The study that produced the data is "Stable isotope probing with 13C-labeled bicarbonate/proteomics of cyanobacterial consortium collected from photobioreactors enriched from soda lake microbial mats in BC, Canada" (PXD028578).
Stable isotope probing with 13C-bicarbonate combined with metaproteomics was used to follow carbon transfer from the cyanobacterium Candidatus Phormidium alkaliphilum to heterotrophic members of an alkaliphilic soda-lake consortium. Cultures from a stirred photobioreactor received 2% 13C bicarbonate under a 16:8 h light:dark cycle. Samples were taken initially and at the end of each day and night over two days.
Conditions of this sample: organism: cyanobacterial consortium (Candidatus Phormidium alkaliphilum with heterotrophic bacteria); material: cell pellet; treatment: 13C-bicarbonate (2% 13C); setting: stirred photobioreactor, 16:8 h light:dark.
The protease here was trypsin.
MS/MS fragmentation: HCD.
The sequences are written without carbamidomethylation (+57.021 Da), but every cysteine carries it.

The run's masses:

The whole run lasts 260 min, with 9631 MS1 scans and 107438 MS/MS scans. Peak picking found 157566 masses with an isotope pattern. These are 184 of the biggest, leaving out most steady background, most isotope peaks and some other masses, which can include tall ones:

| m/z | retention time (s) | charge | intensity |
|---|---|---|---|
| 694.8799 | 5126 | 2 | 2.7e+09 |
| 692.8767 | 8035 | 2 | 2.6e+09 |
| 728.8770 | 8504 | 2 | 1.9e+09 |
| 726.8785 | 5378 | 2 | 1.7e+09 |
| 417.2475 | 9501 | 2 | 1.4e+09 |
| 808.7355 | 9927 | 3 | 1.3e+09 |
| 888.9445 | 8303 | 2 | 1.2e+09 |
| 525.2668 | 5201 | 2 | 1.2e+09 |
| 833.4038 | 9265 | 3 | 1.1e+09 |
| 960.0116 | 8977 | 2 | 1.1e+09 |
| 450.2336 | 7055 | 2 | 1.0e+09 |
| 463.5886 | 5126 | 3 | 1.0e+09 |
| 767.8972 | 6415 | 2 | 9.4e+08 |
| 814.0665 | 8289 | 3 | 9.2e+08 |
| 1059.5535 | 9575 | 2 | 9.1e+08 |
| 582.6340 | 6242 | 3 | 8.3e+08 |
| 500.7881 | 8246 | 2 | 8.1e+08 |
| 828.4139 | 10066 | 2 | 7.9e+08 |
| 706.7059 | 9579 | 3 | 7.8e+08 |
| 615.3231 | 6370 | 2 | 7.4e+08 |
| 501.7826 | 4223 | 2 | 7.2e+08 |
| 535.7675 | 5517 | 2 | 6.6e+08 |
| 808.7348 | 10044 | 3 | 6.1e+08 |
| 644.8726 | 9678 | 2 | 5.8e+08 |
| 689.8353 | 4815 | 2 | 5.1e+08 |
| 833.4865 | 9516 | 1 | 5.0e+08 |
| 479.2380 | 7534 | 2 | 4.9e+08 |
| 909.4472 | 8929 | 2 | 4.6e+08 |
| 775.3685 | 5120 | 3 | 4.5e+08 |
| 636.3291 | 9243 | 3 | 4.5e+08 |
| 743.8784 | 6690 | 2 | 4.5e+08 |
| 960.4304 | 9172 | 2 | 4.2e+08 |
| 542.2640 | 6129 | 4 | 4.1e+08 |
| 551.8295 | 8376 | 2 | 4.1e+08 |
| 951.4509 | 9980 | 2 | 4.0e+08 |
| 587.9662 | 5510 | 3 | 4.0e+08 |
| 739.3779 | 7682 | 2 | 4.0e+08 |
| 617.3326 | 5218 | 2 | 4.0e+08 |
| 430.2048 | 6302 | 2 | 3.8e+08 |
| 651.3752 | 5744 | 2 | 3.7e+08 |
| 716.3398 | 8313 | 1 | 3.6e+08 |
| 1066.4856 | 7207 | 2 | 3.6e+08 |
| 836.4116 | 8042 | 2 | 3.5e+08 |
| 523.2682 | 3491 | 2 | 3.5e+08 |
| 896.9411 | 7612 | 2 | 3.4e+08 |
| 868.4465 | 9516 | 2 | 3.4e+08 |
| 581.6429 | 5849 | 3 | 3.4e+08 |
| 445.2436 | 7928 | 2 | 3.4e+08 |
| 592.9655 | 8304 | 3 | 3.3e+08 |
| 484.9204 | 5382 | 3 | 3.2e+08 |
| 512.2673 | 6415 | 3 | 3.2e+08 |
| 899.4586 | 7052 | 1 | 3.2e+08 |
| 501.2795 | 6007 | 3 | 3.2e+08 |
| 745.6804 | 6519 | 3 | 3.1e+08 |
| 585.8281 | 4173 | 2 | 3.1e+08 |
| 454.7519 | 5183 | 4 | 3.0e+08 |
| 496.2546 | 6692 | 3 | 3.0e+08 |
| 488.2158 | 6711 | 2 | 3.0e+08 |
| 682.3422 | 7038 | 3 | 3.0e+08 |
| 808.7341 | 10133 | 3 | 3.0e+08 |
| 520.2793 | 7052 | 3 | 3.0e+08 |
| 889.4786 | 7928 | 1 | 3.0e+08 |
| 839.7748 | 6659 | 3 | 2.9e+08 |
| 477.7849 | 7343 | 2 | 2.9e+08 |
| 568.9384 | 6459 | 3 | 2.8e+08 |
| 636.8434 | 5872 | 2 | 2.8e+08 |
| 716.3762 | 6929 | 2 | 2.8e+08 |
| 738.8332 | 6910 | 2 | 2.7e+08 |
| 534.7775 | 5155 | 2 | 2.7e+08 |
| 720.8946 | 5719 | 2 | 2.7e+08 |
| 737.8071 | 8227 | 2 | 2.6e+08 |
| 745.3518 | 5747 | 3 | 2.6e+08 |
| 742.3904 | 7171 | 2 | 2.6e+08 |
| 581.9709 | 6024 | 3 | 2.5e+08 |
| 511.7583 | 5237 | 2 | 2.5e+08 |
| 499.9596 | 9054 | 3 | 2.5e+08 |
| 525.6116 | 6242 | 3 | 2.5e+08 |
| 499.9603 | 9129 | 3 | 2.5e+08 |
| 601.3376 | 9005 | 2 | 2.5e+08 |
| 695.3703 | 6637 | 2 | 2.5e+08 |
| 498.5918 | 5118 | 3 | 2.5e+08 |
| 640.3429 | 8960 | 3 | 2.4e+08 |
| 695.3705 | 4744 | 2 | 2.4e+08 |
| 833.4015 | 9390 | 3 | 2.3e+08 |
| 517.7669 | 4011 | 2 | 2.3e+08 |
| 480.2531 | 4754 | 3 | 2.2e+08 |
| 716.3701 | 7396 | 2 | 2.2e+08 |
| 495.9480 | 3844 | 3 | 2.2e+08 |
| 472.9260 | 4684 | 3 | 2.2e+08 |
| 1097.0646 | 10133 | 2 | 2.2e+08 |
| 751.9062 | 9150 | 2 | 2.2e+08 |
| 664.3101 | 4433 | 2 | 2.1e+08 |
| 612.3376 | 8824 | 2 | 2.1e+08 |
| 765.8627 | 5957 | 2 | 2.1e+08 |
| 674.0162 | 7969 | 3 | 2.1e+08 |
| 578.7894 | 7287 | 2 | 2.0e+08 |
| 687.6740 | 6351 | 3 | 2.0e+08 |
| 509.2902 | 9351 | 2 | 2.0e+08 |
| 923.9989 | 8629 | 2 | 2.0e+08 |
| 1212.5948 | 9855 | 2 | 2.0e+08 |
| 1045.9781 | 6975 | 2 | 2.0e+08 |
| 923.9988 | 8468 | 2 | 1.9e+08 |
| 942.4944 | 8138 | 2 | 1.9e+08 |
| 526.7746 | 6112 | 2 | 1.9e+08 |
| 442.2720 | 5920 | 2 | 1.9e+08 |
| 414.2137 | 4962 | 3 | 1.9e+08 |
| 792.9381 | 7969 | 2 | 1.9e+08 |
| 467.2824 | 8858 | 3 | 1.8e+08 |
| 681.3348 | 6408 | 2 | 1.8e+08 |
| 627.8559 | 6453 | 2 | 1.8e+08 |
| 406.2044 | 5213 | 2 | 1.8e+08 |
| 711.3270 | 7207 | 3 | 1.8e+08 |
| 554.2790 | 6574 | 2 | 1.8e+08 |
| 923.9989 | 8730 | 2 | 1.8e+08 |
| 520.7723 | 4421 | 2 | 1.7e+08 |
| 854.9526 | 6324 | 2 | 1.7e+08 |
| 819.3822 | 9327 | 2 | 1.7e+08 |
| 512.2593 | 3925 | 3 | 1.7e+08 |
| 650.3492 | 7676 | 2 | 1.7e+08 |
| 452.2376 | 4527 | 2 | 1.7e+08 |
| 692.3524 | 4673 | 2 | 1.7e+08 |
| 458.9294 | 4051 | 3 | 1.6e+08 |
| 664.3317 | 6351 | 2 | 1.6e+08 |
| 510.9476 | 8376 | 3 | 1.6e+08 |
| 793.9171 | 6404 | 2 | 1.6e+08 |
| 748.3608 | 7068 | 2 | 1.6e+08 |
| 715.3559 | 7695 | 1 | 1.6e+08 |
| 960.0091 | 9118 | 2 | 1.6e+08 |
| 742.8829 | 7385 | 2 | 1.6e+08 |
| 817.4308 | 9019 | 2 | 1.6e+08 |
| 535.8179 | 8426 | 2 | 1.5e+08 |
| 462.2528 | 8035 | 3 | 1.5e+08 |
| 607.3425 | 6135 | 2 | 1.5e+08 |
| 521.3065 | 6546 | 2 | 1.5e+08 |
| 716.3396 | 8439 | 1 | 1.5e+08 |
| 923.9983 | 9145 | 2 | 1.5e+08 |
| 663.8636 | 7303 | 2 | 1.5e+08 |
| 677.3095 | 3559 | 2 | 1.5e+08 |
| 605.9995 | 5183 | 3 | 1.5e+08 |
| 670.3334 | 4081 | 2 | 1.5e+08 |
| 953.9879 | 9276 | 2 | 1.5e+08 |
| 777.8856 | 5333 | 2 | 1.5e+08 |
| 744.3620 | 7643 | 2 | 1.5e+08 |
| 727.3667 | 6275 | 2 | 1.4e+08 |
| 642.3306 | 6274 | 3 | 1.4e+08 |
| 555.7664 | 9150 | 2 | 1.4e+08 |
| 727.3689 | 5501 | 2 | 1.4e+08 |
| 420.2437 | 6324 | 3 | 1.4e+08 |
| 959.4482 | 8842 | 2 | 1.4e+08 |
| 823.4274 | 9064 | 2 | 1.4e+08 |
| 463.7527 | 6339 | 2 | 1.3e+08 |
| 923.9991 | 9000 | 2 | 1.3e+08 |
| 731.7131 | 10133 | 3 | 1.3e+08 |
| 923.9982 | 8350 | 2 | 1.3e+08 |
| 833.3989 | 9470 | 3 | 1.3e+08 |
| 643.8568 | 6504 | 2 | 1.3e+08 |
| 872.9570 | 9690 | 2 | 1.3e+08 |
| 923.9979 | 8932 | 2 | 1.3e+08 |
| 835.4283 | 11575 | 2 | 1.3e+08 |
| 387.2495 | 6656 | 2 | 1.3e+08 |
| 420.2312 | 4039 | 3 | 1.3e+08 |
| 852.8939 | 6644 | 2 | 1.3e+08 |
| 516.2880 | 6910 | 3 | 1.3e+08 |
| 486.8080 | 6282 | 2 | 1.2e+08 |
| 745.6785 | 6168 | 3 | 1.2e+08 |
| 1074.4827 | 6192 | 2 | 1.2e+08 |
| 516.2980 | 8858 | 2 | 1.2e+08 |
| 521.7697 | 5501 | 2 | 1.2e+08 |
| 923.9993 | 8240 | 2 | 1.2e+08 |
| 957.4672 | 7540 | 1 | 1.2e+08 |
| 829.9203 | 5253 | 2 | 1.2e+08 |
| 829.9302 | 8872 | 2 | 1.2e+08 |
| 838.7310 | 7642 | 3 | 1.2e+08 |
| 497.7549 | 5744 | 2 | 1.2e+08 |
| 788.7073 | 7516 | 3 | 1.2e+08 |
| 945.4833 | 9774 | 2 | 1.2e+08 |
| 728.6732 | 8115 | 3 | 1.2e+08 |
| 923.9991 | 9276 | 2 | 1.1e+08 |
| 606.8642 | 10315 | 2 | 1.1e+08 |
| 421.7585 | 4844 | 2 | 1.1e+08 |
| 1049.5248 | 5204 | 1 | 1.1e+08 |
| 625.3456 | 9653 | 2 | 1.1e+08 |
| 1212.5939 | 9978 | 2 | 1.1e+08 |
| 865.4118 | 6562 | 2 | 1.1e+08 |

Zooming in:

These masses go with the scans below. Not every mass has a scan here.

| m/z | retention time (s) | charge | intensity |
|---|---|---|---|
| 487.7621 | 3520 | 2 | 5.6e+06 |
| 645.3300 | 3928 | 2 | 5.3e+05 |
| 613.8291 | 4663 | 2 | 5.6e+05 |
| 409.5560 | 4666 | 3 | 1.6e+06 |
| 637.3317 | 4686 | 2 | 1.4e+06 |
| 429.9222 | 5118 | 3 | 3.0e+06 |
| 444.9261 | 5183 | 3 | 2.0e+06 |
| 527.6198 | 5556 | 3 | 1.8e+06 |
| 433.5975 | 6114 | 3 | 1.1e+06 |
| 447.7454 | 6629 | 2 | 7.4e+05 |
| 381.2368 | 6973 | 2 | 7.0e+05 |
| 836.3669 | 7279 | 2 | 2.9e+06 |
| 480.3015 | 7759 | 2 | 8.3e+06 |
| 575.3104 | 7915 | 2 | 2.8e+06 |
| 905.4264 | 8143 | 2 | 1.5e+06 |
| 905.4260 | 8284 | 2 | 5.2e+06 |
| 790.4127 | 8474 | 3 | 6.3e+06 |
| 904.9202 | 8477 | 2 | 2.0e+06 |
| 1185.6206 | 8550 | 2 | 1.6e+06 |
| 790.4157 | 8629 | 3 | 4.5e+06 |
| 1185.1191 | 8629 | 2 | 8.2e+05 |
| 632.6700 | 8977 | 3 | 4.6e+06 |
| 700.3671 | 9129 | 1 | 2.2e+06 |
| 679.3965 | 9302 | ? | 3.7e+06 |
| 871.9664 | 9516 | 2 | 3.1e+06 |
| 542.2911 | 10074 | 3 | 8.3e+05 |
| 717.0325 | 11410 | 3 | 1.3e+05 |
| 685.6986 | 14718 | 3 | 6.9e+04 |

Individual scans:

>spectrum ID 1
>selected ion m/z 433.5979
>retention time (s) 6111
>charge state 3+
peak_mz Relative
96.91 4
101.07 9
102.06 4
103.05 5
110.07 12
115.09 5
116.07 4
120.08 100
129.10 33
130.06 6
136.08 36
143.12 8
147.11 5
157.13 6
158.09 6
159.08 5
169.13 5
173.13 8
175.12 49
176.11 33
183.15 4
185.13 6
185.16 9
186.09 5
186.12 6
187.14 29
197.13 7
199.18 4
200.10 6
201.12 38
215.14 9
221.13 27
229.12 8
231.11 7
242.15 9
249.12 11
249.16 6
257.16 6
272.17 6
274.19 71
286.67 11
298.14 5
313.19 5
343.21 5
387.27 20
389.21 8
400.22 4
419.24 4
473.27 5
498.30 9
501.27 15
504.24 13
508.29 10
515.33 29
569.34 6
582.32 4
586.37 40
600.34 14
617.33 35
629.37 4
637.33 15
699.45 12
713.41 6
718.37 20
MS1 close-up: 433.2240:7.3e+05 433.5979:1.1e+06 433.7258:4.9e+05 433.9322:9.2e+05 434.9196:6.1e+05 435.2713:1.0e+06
Fragment matches: 274.19 -> y2 | 175.12 -> y1 | 586.37 -> y5 | 129.10 -> a2 | 515.33 -> y4 | 387.27 -> y3 | 600.34 -> b6 | 699.45 -> y6 | 498.30 -> y4-NH3 | 101.07 -> imm. Q | 569.34 -> y5-NH3 | 257.16 -> y2-NH3 | 158.09 -> y1-NH3 | 713.41 -> b7 | 313.19 -> LAQ internal | 400.22 -> b4 | 582.32 -> b6-H2O
Top candidate: VGKDTVLAQIVR (prob. 99%)

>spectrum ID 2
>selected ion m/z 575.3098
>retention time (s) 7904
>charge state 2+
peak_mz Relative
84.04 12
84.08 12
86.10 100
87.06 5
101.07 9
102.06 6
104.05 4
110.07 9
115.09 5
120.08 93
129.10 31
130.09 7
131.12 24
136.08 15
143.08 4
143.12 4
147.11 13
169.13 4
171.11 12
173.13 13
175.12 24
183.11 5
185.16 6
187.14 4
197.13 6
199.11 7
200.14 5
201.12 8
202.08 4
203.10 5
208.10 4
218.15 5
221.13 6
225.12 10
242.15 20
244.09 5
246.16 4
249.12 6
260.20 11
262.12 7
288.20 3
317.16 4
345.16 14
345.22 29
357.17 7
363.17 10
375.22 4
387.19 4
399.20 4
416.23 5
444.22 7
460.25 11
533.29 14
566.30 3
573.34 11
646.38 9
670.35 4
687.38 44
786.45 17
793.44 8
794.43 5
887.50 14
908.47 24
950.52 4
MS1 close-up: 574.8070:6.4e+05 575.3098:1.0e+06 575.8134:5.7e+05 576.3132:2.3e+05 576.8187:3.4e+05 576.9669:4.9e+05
Fragment matches: 86.10 -> imm. L/I | 120.08 -> imm. F | 129.10 -> y1-H2O | 908.47 -> y8 | 242.15 -> b2 | 533.29 -> y5 | 147.11 -> y1 | 171.11 -> LG internal | 84.04 -> imm. Q-NH3 | 84.08 -> imm. K-NH3 | 260.20 -> y2 | 225.12 -> b2-NH3 | 646.38 -> y6 | 101.07 -> imm. Q | 793.44 -> y7 | 357.17 -> b3 | 130.09 -> y1-NH3 | 244.09 -> QD internal | 143.12 -> LG-CO internal | 387.19 -> LGTD internal | 375.22 -> y3 | 566.30 -> p-H2O^2
Top candidate: LQDFLGTDLK (prob. 99%)

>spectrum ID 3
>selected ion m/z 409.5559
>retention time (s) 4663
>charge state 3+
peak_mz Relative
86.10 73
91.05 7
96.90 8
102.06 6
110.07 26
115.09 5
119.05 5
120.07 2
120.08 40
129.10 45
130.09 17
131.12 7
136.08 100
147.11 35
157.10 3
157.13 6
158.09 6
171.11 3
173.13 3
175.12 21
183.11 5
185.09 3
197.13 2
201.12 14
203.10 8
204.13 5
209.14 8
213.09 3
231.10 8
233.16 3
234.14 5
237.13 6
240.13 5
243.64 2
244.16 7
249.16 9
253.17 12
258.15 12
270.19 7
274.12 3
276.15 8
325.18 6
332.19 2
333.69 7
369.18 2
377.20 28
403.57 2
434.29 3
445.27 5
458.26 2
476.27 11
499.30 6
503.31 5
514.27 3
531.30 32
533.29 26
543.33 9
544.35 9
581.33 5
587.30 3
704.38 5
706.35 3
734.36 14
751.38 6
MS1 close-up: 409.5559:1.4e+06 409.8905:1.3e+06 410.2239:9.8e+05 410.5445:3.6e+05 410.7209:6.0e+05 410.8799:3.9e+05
Fragment matches: 136.08 -> imm. Y | 86.10 -> imm. L/I | 129.10 -> y1-H2O | 120.08 -> imm. F | 147.11 -> y1 | 531.30 -> b4 | 377.20 -> y3 | 533.29 -> y5 | 130.09 -> y1-NH3 | 734.36 -> b6-NH3 | 201.12 -> VT internal | 253.17 -> b2-NH3 | 258.15 -> y2-H2O | 476.27 -> y4 | 276.15 -> y2 | 231.10 -> TE internal | 203.10 -> TE-CO internal | 270.19 -> b2 | 102.06 -> imm. E | 751.38 -> b6 | 503.31 -> a4 | 183.11 -> VT-H2O internal | 157.10 -> GV internal | 514.27 -> b4-NH3 | 213.09 -> TE-H2O internal | 173.13 -> VT-CO internal | 458.26 -> y4-H2O
Top candidate: LRFNYGVTEK (prob. 99%)

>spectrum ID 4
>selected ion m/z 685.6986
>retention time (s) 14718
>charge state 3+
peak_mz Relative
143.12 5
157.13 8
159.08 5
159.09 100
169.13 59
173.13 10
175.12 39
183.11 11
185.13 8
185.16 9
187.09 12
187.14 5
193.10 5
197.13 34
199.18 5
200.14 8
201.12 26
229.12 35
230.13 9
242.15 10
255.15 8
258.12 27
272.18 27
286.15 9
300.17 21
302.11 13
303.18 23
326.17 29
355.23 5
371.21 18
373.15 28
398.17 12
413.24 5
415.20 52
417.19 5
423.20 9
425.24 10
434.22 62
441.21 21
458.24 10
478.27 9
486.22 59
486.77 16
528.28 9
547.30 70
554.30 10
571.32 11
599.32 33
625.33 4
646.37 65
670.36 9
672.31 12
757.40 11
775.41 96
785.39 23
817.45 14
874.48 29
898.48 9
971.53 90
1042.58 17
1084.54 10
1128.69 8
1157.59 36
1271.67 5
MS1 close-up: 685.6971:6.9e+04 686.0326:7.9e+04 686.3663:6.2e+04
Fragment matches: 159.09 -> imm. W | 775.41 -> y6 | 971.53 -> y8 | 547.30 -> y4 | 646.37 -> y5 | 434.22 -> y3 | 169.13 -> PV-CO internal | 415.20 -> b3 | 175.12 -> y1 | 1157.59 -> y10 | 229.12 -> b2 | 197.13 -> PV internal | 599.32 -> b5 | 326.17 -> PVE internal | 874.48 -> y7 | 373.15 -> DWA internal | 258.12 -> WA internal | 272.18 -> IW-CO internal | 201.12 -> a2 | 785.39 -> b6 | 303.18 -> y2 | 300.17 -> IW internal | 371.21 -> WAI internal | 1042.58 -> y9 | 302.11 -> DW internal | 757.40 -> y6-H2O | 571.32 -> a5 | 425.24 -> PVEV internal | 1084.54 -> b9 | 230.13 -> WA-CO internal | 286.15 -> y2-NH3 | 528.28 -> IWLD internal | 898.48 -> b7 | 157.13 -> AI-CO internal | 185.13 -> AI internal | 417.19 -> y3-NH3
Top candidate: LDWAIWLDAPVEVLMQR (prob. 99%)

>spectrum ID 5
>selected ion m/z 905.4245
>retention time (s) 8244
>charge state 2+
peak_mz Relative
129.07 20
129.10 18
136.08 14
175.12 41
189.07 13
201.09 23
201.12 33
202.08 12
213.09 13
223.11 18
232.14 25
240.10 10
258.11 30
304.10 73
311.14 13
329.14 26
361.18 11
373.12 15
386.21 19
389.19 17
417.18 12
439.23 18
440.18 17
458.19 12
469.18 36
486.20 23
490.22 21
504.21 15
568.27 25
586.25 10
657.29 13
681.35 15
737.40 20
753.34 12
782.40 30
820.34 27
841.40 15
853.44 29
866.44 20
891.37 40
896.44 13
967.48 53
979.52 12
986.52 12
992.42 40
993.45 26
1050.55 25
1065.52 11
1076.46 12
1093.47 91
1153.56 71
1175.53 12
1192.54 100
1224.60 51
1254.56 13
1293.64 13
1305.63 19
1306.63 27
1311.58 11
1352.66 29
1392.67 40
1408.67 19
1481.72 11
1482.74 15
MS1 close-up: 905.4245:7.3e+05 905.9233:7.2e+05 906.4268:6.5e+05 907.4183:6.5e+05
Fragment matches: 1192.54 -> y11 | 1093.47 -> y10 | 304.10 -> b3 | 175.12 -> y1 | 891.37 -> y8 | 992.42 -> y9 | 1392.67 -> y13 | 820.34 -> y7 | 1306.63 -> y12 isotope | 232.14 -> y2 | 486.20 -> b5-H2O | 490.22 -> y4 | 1305.63 -> y12 | 389.19 -> a4 | 504.21 -> b5 | 189.07 -> b2 | 1076.46 -> y10-NH3 | 417.18 -> b4 | 1175.53 -> y11-NH3 | 361.18 -> y3
Top candidate: GMDISIVTTANTDEEGR via the M+1 peak (prob. 99%)

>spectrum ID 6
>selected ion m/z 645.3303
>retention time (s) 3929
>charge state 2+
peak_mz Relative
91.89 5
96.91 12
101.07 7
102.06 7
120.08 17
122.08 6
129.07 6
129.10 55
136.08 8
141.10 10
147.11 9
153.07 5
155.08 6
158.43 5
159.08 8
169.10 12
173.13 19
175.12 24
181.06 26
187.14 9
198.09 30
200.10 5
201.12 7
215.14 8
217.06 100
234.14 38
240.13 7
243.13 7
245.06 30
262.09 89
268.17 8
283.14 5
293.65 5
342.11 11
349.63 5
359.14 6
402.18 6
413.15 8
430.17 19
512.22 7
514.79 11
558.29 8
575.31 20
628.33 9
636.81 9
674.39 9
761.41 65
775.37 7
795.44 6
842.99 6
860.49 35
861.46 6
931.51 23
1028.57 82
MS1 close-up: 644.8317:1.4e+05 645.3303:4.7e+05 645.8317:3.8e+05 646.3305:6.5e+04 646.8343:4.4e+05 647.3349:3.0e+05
Fragment matches: 262.09 -> b2 | 1028.57 -> y10 | 761.41 -> y7 | 129.10 -> y1-H2O | 234.14 -> y2 | 860.49 -> y8 | 198.09 -> b2-CH4SO | 245.06 -> b2-NH3 | 931.51 -> y9 | 575.31 -> y5 | 430.17 -> b4 | 169.10 -> PA internal | 514.79 -> y10^2 | 342.11 -> b3-NH3 | 141.10 -> PA-CO internal | 147.11 -> y1 | 674.39 -> y6 | 636.81 -> p-NH3^2 | 268.17 -> PAV internal | 558.29 -> y5-NH3 | 413.15 -> b4-NH3 | 101.07 -> imm. Q | 512.22 -> b5-NH3 | 359.14 -> b3 | 402.18 -> a4
Top candidate: M[+15.9949]NPAVSVQNVSK (prob. 99%)

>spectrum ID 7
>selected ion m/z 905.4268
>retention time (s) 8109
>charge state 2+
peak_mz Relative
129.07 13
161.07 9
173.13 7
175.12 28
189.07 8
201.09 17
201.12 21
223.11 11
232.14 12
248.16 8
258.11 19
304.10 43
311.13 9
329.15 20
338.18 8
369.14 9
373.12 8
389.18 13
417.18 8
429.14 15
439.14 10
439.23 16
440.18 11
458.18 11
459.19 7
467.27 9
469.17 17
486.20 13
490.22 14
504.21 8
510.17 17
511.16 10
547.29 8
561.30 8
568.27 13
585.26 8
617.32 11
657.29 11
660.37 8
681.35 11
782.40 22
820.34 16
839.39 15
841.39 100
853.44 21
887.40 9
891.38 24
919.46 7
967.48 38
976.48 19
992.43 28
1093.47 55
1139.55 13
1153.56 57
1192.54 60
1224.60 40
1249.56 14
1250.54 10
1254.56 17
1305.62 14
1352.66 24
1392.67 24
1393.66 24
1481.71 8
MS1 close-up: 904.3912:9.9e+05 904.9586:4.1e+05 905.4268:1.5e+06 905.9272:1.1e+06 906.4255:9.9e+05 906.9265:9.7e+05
Fragment matches: 1192.54 -> y11 | 1093.47 -> y10 | 304.10 -> b3 | 175.12 -> y1 | 992.43 -> y9 | 1393.66 -> y13 isotope | 1392.67 -> y13 | 891.38 -> y8 | 820.34 -> y7 | 490.22 -> y4 | 1305.62 -> y12 | 486.20 -> b5-H2O | 389.18 -> a4 | 232.14 -> y2 | 161.07 -> a2 | 417.18 -> b4 | 504.21 -> b5 | 189.07 -> b2
Top candidate: GMDISIVTTANTDEEGR via the M+1 peak (prob. 99%)

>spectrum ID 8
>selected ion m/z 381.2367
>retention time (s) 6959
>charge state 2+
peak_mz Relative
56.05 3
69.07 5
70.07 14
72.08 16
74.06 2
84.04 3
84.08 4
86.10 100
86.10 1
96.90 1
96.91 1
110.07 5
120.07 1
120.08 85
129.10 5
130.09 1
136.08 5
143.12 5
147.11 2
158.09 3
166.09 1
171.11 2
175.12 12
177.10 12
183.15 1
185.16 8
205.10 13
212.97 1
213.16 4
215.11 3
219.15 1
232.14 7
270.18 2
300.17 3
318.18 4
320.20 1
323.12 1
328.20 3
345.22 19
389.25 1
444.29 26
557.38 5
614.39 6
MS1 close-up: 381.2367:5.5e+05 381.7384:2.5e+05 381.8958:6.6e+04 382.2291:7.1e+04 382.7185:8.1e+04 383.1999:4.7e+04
Fragment matches: 86.10 -> imm. L/I | 120.08 -> imm. F | 345.22 -> y3 | 72.08 -> imm. V | 205.10 -> b2 | 175.12 -> y1 | 177.10 -> a2 | 185.16 -> VI-CO internal | 614.39 -> y6 | 557.38 -> y5 | 143.12 -> IG-CO internal | 213.16 -> VI internal | 328.20 -> y3-NH3 | 158.09 -> y1-NH3 | 171.11 -> IG internal | 270.18 -> GVI internal
Top candidate: FGVIGIR (prob. 75%); alternatively FGIVGIR (prob. 20%)
Two adjacent residues could be the other way round.

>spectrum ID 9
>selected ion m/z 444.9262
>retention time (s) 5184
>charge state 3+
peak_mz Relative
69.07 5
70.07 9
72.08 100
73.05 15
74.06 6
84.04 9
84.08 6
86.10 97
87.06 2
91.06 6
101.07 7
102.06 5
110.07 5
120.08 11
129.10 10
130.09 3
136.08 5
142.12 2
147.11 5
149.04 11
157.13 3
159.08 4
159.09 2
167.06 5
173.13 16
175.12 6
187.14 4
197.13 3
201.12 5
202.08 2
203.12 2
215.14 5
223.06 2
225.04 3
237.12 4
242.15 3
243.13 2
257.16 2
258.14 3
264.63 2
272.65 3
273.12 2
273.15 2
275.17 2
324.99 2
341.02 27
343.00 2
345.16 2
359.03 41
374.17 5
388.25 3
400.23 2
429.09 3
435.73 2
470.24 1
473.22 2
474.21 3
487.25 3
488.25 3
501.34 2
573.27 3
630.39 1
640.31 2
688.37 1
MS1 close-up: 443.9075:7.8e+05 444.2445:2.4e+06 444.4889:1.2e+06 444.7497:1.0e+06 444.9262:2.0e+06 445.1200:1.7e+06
Fragment matches: 72.08 -> imm. V | 86.10 -> imm. L/I | 129.10 -> y1-H2O | 70.07 -> imm. P | 84.04 -> imm. E-H2O | 101.07 -> a1 | 74.06 -> y1^2 | 84.08 -> imm. K-NH3 | 110.07 -> imm. H | 147.11 -> y1 | 102.06 -> imm. E | 215.14 -> IE-CO internal | 237.12 -> b4-H2O^2 | 130.09 -> y1-NH3 | 258.14 -> y2-NH3 | 573.27 -> b5-NH3 | 474.21 -> b4-NH3 | 242.15 -> LQ internal | 388.25 -> y3 | 243.13 -> IE internal | 257.16 -> y2-H2O | 345.16 -> b3-H2O | 501.34 -> y4 | 473.22 -> b4-H2O | 275.17 -> y2 | 630.39 -> y5
Top candidate: QPHQVIEILQK (prob. 70%)

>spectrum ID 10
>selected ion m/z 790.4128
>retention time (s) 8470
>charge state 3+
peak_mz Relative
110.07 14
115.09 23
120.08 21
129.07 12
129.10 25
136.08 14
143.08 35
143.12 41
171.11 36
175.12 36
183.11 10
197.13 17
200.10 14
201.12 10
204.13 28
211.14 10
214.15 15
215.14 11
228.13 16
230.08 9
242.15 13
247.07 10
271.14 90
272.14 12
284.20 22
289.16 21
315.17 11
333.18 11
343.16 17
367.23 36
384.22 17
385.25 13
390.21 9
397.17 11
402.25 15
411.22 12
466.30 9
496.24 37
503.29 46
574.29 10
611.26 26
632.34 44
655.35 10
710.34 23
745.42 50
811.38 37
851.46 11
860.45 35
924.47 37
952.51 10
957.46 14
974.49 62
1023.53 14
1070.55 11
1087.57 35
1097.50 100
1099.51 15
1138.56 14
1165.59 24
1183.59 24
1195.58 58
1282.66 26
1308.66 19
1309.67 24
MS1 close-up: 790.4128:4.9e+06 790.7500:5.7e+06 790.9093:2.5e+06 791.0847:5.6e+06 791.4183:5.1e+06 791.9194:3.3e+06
Fragment matches: 974.49 -> y8 | 745.42 -> y6 | 503.29 -> y4 | 632.34 -> y5 | 143.12 -> a2 | 171.11 -> b2 | 175.12 -> y1 | 1087.57 -> y9 | 860.45 -> y7 | 1282.66 -> b13 | 1183.59 -> b12 | 1165.59 -> b12-H2O | 284.20 -> b3 | 289.16 -> y2 | 343.16 -> LND internal | 402.25 -> y3 | 957.46 -> y8-NH3 | 110.07 -> imm. H | 272.14 -> y2-NH3 | 851.46 -> b8 | 1070.55 -> y9-NH3 | 952.51 -> b9
Top candidate: AVILTHSETSSGVLNDLETINR (prob. 99%)
Another precursor seems to contribute: AAQLGDVLTVDYEGK, charge 2, m/z 789.91; its peaks: 143.08 -> b2 | 204.13 -> y2 | 271.14 -> b3 | 333.18 -> y3 | 384.22 -> b4 | 496.24 -> y4 | 611.26 -> y5 | 655.35 -> b7 | 710.34 -> y6 | 811.38 -> y7 | 924.47 -> y8 | 1023.53 -> y9 | 1138.56 -> y10 | 1195.58 -> y11

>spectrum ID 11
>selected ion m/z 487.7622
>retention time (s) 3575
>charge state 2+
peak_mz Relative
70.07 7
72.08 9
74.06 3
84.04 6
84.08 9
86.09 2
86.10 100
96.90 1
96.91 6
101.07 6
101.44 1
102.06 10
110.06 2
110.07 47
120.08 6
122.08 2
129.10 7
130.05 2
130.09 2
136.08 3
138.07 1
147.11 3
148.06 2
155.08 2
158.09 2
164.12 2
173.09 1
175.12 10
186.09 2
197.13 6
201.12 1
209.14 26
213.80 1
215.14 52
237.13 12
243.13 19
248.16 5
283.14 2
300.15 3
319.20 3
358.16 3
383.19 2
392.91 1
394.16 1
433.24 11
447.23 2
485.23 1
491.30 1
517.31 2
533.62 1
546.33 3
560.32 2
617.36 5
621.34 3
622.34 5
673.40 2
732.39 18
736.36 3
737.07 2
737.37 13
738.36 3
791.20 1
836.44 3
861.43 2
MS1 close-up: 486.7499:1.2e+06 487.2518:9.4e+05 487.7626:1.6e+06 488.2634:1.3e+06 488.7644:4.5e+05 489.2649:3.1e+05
Fragment matches: 86.10 -> imm. L/I | 215.14 -> a2 | 243.13 -> b2 | 732.39 -> y7 | 433.24 -> y4 | 102.06 -> imm. E | 84.08 -> imm. K-NH3 | 129.10 -> y1-H2O | 84.04 -> imm. E-H2O | 617.36 -> y6 | 248.16 -> y2 | 147.11 -> y1 | 358.16 -> b3 | 319.20 -> y3 | 546.33 -> y5 | 74.06 -> imm. T | 300.15 -> DAI internal | 158.09 -> NA-CO internal | 130.09 -> y1-NH3 | 155.08 -> AT-H2O internal | 186.09 -> NA internal | 861.43 -> y8 | 173.09 -> AT internal
Top candidate: LEDAINATK (prob. 45%); alternatively IEDALNATK (prob. 45%)
I/L variants: identical fragment masses.

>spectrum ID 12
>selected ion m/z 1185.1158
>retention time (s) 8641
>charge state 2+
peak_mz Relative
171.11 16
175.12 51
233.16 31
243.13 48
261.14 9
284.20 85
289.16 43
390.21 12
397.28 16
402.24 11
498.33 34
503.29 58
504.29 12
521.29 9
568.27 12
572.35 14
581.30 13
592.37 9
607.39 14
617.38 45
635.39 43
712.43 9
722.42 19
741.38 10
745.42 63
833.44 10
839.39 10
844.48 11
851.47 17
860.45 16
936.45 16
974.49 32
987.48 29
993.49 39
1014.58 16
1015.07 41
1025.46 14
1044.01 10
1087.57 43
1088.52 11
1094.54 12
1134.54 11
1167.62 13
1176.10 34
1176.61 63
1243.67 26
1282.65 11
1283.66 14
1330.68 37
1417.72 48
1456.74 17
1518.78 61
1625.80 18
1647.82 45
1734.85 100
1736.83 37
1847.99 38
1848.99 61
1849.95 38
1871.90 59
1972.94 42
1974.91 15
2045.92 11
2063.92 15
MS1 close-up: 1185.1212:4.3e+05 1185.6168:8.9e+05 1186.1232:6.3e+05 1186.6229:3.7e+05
The same neutral mass as scan 10, at another charge, but 3 min later. Shared peaks include that scan's y1, y2, y3, y4, y6, y7, y8 and y9.
Fragment matches: 1734.85 -> y16 | 284.20 -> b3 | 1176.61 -> p-NH3^2 | 745.42 -> y6 | 1518.78 -> y14 | 1871.90 -> y17 | 503.29 -> y4 | 175.12 -> y1 | 243.13 -> LE internal | 1417.72 -> y13 | 617.38 -> b6-H2O | 1647.82 -> y15 | 1087.57 -> y9 | 635.39 -> b6 | 289.16 -> y2 | 1972.94 -> y18 | 1849.95 -> b18-NH3 | 1330.68 -> y12 | 498.33 -> b5 | 1176.10 -> p-H2O^2 | 974.49 -> y8 | 1243.67 -> y11 | 722.42 -> b7 | 851.47 -> b8 | 860.45 -> y7 | 171.11 -> b2 | 397.28 -> b4 | 936.45 -> y17^2 | 1283.66 -> b13 isotope | 607.39 -> a6 | 402.24 -> y3 | 1282.65 -> b13 | 833.44 -> b8-H2O
Top candidate: AVILTHSETSSGVLNDLETINR (prob. 99%)

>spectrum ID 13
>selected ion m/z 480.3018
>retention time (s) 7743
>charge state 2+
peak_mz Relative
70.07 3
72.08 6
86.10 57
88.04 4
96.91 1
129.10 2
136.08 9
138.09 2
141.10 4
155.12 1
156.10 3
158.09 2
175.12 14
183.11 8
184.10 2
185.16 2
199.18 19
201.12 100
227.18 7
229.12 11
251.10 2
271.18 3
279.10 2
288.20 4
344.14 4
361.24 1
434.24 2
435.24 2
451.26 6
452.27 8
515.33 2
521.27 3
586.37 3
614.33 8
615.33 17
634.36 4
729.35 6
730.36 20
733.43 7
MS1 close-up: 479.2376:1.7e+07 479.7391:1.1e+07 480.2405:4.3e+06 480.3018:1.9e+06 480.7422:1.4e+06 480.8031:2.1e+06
Fragment matches: 86.10 -> imm. L/I | 199.18 -> a2 | 227.18 -> b2 | 733.43 -> y6 | 72.08 -> imm. V | 634.36 -> y5 | 521.27 -> y4 | 129.10 -> y1-H2O | 361.24 -> y3
Top candidate: LLVLCTLK (prob. 99%)
Another precursor seems to contribute: DLDYYLR, charge 2, m/z 479.24; its peaks: 175.12 -> y1 | 229.12 -> b2 | 288.20 -> y2 | 344.14 -> b3 | 451.26 -> y3 | 614.33 -> y4 | 729.35 -> y5

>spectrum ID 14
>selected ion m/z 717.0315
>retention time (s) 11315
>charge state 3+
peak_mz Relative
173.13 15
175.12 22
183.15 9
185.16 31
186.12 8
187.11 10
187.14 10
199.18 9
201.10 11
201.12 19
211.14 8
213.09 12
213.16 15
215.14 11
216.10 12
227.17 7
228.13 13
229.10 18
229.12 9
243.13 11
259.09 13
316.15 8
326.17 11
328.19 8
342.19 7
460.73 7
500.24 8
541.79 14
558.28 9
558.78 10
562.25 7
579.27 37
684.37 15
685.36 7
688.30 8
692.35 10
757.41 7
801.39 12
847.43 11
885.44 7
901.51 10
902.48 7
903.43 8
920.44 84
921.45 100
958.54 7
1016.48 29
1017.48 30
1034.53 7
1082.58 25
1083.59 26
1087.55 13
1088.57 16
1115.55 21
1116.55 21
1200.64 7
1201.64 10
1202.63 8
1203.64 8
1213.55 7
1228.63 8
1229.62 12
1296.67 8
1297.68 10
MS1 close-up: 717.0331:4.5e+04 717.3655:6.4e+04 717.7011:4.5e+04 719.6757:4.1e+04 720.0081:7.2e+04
Fragment matches: 921.45 -> y7 isotope | 920.44 -> y7 | 579.27 -> y4 | 1017.48 -> b9 isotope | 1016.48 -> b9 | 175.12 -> y1 | 1116.55 -> b10 isotope | 1115.55 -> b10 | 1087.55 -> a10 | 801.39 -> b7 | 1229.62 -> y10-NH3 | 558.78 -> b10^2 isotope | 1201.64 -> a11 isotope | 692.35 -> y5 | 558.28 -> b10^2 | 500.24 -> b4 | 1228.63 -> b11 | 316.15 -> b5^2 | 688.30 -> b6 | 562.25 -> y4-NH3 | 460.73 -> y7^2 | 1200.64 -> a11
Top candidate: VRDEMGLTNVIPMIPFCR via the M+1 peak (prob. 99%)

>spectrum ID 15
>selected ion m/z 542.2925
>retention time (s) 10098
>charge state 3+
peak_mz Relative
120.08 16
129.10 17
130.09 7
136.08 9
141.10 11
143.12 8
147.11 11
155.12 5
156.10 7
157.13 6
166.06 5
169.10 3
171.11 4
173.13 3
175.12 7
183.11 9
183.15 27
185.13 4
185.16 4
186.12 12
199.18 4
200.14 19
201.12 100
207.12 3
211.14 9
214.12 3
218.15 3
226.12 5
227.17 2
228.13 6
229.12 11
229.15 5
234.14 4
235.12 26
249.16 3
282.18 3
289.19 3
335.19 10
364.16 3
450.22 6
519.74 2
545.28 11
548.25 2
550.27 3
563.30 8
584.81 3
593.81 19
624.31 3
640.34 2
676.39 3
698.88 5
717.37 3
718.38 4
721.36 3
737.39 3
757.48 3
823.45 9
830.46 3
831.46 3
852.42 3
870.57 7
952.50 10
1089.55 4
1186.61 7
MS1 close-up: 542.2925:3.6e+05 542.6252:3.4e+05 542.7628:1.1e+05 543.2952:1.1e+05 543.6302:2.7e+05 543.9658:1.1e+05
Fragment matches: 201.12 -> a2 | 183.15 -> IP-CO internal | 235.12 -> PH internal | 593.81 -> y10^2 | 129.10 -> y1-H2O | 120.08 -> imm. F | 545.28 -> y9^2 | 147.11 -> y1 | 229.12 -> b2 | 952.50 -> y8 | 335.19 -> y3 | 823.45 -> y7 | 211.14 -> IP internal | 563.30 -> y5 | 130.09 -> y1-NH3 | 1186.61 -> y10 | 450.22 -> y4 | 698.88 -> y12^2 | 234.14 -> y2 | 199.18 -> IL-CO internal | 1089.55 -> y9 | 624.31 -> PHEFI internal | 207.12 -> PH-CO internal | 584.81 -> y10-H2O^2 | 364.16 -> PHE internal | 676.39 -> y6 | 737.39 -> PHEFIL internal | 721.36 -> PLPHEF internal | 227.17 -> IL internal
Top candidate: DIPLPHEFILDTSK (prob. 99%)

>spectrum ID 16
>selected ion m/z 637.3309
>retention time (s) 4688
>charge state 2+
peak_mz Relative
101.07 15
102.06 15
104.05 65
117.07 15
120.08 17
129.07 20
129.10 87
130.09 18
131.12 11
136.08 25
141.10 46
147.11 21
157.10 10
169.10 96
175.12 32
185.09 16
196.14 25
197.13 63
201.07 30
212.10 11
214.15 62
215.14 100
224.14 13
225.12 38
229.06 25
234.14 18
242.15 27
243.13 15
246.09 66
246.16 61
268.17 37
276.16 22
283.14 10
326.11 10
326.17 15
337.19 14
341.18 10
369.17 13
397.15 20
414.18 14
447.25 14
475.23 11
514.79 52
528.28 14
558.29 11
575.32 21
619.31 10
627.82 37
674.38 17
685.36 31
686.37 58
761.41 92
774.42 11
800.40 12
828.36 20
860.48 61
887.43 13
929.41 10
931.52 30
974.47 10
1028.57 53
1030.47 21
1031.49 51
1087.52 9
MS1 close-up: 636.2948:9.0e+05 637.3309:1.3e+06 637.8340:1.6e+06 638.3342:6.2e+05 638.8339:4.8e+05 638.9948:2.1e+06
Relative to scan 6, the neutral mass is about 16.00 Da lighter. Shared peaks include scan 6's y2, y5, y6, y7, y8, y9, y10 and y10^2. Shifted by that mass: that scan's b2 to 246.09, b4 to 414.18.
Fragment matches: 761.41 -> y7 | 129.10 -> y1-H2O | 246.09 -> b2 | 104.05 -> imm. M | 860.48 -> y8 | 1028.57 -> y10 | 514.79 -> y10^2 | 268.17 -> PAV internal | 931.52 -> y9 | 229.06 -> b2-NH3 | 147.11 -> y1 | 575.32 -> y5 | 397.15 -> b4-NH3 | 130.09 -> y1-NH3 | 234.14 -> y2 | 674.38 -> y6 | 101.07 -> imm. Q | 447.25 -> y4 | 414.18 -> b4 | 558.29 -> y5-NH3 | 283.14 -> NPA internal | 326.11 -> b3-NH3
Top candidate: MNPAVSVQNVSK (prob. 99%)

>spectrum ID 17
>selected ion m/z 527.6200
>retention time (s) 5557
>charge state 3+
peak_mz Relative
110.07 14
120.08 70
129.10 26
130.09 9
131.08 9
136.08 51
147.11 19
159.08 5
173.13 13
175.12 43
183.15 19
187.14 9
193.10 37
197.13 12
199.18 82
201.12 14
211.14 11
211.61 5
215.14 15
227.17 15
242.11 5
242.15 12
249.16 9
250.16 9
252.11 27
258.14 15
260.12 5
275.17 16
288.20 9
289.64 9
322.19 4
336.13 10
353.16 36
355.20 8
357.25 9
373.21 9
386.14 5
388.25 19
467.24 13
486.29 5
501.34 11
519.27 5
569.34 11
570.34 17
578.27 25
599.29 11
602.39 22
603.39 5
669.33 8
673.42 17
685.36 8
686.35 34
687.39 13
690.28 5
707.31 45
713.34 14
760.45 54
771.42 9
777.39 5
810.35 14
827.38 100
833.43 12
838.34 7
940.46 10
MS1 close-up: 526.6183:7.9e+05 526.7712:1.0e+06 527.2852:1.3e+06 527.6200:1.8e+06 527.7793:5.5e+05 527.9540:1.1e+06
Fragment matches: 760.45 -> y7 | 707.31 -> b6 | 353.16 -> b3 | 252.11 -> b2 | 129.10 -> y1-H2O | 578.27 -> b5 | 602.39 -> y5 | 147.11 -> y1 | 388.25 -> y3 | 673.42 -> y6 | 275.17 -> y2 | 258.14 -> y2-NH3 | 110.07 -> imm. H | 501.34 -> y4 | 336.13 -> b3-NH3 | 289.64 -> b5^2 | 373.21 -> ISAT internal | 130.09 -> y1-NH3 | 242.11 -> SAT-H2O internal | 260.12 -> SAT internal | 690.28 -> b6-NH3
Top candidate: NHTPQEISATILQK via the M+1 peak (prob. 99%)

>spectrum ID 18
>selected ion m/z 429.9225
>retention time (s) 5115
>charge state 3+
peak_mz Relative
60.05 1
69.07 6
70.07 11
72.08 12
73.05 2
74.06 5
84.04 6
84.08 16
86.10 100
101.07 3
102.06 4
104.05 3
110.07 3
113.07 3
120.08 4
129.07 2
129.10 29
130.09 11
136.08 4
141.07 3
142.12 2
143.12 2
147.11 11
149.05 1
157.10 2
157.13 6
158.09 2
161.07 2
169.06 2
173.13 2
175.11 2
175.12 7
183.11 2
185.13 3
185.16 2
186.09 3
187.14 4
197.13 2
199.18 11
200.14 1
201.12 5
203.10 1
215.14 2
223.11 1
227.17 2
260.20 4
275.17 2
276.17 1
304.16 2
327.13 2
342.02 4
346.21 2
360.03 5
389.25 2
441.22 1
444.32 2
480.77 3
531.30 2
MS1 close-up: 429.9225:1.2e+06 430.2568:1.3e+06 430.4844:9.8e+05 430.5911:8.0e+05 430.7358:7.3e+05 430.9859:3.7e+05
Fragment matches: 86.10 -> imm. L/I | 129.10 -> y1-H2O | 84.08 -> imm. K-NH3 | 147.11 -> y1 | 130.09 -> y1-NH3 | 199.18 -> a2 | 157.13 -> LA-CO internal | 74.06 -> y1^2 | 187.14 -> LT-CO internal | 260.20 -> y2 | 185.13 -> LA internal | 480.77 -> y9^2 | 197.13 -> LT-H2O internal | 175.11 -> TT-CO internal | 531.30 -> y10^2 | 215.14 -> LT internal | 227.17 -> b2 | 444.32 -> y4 | 203.10 -> TT internal
Top candidate: ILTTGDKDLALK (prob. 50%)

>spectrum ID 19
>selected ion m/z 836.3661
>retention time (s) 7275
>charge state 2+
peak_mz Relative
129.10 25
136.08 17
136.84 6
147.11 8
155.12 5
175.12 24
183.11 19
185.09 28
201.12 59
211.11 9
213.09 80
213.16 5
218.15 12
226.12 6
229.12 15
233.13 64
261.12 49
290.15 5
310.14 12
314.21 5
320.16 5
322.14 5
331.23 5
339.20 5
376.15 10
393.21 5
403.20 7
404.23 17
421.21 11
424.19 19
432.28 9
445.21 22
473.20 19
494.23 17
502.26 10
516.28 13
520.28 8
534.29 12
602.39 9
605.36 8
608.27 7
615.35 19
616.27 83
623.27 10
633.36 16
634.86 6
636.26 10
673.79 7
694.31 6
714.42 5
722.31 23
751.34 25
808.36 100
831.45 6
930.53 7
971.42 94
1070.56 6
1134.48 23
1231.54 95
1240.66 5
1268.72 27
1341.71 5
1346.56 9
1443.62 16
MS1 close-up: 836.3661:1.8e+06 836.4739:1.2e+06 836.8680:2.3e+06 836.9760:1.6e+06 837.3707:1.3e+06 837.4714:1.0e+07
Fragment matches: 808.36 -> y8 | 1231.54 -> y11 | 971.42 -> y9 | 616.27 -> y11^2 | 213.09 -> PD internal | 233.13 -> PY-CO internal | 201.12 -> a2 | 261.12 -> PY internal | 185.09 -> PD-CO internal | 751.34 -> y7 | 175.12 -> y1 | 722.31 -> y13^2 | 1134.48 -> y10 | 473.20 -> PDPY internal | 424.19 -> PYY internal | 136.08 -> imm. Y | 494.23 -> y4 | 1443.62 -> y13 | 229.12 -> b2 | 310.14 -> PDP internal | 376.15 -> DPY internal | 636.26 -> PDPYY internal | 623.27 -> y5 | 1346.56 -> y12 | 211.11 -> b2-H2O | 673.79 -> y12^2 | 694.31 -> y6 | 290.15 -> y2
Top candidate: EVPDPYYGGAEGFDR (prob. 99%)

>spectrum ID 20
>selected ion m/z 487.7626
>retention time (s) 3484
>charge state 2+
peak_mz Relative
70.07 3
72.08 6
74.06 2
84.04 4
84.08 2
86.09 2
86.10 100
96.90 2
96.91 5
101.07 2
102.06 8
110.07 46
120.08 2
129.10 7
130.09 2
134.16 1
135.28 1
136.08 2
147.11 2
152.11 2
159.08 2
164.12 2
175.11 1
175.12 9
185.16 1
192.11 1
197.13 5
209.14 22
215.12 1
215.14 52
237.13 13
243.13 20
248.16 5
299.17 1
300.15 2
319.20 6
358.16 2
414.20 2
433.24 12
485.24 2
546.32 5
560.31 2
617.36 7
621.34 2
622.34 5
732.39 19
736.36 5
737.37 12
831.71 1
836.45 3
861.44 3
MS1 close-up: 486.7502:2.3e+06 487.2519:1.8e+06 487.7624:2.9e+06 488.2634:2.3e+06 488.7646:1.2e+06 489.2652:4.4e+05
Fragment matches: 86.10 -> imm. L/I | 215.14 -> a2 | 243.13 -> b2 | 732.39 -> y7 | 433.24 -> y4 | 102.06 -> imm. E | 129.10 -> y1-H2O | 617.36 -> y6 | 319.20 -> y3 | 248.16 -> y2 | 546.32 -> y5 | 84.04 -> imm. E-H2O | 861.44 -> y8 | 84.08 -> imm. K-NH3 | 414.20 -> DAIN internal | 147.11 -> y1 | 358.16 -> b3 | 74.06 -> imm. T | 130.09 -> y1-NH3
Top candidate: LEDAINATK (prob. 45%); alternatively IEDALNATK (prob. 45%)
I/L variants: identical fragment masses.

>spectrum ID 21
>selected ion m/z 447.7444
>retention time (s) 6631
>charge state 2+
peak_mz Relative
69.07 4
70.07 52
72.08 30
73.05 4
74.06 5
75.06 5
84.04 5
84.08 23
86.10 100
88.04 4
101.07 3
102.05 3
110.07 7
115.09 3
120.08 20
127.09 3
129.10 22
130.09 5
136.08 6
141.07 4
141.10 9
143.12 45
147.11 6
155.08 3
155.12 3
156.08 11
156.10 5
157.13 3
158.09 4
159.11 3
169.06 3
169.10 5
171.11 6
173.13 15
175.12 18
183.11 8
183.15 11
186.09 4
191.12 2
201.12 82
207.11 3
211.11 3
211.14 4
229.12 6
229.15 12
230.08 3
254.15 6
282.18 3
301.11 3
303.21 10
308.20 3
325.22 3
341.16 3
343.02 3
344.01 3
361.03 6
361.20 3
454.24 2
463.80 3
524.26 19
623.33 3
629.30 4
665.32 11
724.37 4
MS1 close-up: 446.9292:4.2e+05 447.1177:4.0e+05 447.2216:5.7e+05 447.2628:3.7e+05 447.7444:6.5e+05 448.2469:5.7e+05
Fragment matches: 86.10 -> imm. L/I | 143.12 -> a2 | 72.08 -> imm. V | 524.26 -> y3 | 175.12 -> y1 | 136.08 -> imm. Y | 171.11 -> b2 | 254.15 -> b3-H2O | 74.06 -> imm. T | 724.37 -> y5 | 158.09 -> y1-NH3 | 361.20 -> y2 | 623.33 -> y4
Top candidate: GITVYWR (prob. 99%)

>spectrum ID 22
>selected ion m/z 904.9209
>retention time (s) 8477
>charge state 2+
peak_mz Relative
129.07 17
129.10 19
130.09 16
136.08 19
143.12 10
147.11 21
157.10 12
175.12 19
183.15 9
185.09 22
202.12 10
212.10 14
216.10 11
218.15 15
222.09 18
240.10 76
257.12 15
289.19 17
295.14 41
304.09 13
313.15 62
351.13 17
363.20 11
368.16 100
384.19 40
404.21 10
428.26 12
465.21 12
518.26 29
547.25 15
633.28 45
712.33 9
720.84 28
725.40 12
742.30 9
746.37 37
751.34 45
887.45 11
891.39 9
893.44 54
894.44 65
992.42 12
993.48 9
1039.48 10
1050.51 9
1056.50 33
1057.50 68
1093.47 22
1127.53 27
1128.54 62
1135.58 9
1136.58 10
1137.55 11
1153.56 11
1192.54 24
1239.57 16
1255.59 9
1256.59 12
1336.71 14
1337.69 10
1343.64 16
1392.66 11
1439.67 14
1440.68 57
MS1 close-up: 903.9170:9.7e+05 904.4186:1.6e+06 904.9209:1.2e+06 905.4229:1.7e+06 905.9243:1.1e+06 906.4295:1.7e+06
Fragment matches: 1192.54 -> y11 | 1093.47 -> y10 | 175.12 -> y1 | 547.25 -> y10^2 | 304.09 -> b3 | 992.42 -> y9 | 1392.66 -> y13 | 891.39 -> y8
Top candidate: GMDISIVTTANTDEEGR (prob. 70%)

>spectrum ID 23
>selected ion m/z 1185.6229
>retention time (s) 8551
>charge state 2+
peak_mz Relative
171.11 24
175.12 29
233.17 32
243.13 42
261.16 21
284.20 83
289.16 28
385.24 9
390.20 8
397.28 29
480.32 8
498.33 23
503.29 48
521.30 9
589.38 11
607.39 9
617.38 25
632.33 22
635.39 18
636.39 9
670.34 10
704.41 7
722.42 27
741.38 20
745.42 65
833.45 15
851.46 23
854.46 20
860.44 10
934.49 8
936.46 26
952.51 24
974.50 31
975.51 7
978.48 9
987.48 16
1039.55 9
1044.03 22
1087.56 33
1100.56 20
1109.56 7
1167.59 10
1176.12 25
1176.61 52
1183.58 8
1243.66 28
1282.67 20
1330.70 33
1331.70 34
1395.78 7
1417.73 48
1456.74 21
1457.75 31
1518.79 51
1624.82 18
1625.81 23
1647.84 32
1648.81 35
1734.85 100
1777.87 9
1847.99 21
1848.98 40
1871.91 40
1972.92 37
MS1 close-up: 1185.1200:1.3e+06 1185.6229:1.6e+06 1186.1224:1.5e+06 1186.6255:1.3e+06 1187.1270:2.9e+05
Fragment matches: 1734.85 -> y16 | 284.20 -> b3 | 745.42 -> y6 | 1176.61 -> p-NH3^2 | 1518.79 -> y14 | 1417.73 -> y13 | 503.29 -> y4 | 243.13 -> LE internal | 1871.91 -> y17 | 1972.92 -> y18 | 1331.70 -> y12 isotope | 1087.56 -> y9 | 1330.70 -> y12 | 1647.84 -> y15 | 974.50 -> y8 | 175.12 -> y1 | 397.28 -> b4 | 289.16 -> y2 | 1243.66 -> y11 | 722.42 -> b7 | 936.46 -> y17^2 | 1176.12 -> p-H2O^2 | 617.38 -> b6-H2O | 171.11 -> b2 | 952.51 -> b9 | 1625.81 -> b16 isotope | 498.33 -> b5 | 851.46 -> b8 | 632.33 -> y5 | 1282.67 -> b13 | 1624.82 -> b16 | 635.39 -> b6 | 833.45 -> b8-H2O | 860.44 -> y7 | 978.48 -> y18-NH3^2 | 607.39 -> a6 | 1039.55 -> b10 | 1183.58 -> b12 | 480.32 -> b5-H2O | 934.49 -> b9-H2O | 704.41 -> b7-H2O
Top candidate: AVILTHSETSSGVLNDLETINR via the M+1 peak (prob. 99%)

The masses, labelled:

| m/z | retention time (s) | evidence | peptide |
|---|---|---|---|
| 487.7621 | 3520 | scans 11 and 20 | LEDAINATK (I or L uncertain) |
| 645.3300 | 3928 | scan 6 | M[+15.9949]NPAVSVQNVSK |
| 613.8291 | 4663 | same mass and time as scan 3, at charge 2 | LRFNYGVTEK |
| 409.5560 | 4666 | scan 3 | LRFNYGVTEK |
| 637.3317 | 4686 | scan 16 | MNPAVSVQNVSK |
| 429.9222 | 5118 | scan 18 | ILTTGDKDLALK (uncertain) |
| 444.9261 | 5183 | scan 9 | QPHQVIEILQK (uncertain) |
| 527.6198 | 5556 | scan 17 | NHTPQEISATILQK via the M+1 peak |
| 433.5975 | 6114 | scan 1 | VGKDTVLAQIVR |
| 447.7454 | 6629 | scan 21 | GITVYWR |
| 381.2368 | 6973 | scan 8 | FGVIGIR (uncertain) |
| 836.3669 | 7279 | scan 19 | EVPDPYYGGAEGFDR |
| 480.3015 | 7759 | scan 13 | LLVLCTLK |
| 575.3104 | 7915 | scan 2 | LQDFLGTDLK |
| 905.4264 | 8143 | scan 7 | GMDISIVTTANTDEEGR via the M+1 peak |
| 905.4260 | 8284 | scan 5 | GMDISIVTTANTDEEGR via the M+1 peak |
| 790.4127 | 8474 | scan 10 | AVILTHSETSSGVLNDLETINR |
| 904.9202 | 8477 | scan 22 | GMDISIVTTANTDEEGR (uncertain) |
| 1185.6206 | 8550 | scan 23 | AVILTHSETSSGVLNDLETINR via the M+1 peak |
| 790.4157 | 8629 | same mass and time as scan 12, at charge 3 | AVILTHSETSSGVLNDLETINR |
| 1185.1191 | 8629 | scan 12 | AVILTHSETSSGVLNDLETINR |
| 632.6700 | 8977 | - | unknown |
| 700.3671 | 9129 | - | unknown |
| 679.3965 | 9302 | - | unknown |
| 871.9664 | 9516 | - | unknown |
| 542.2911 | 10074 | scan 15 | DIPLPHEFILDTSK |
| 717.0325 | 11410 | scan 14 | VRDEMGLTNVIPMIPFCR via the M+1 peak |
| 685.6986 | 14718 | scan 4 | LDWAIWLDAPVEVLMQR |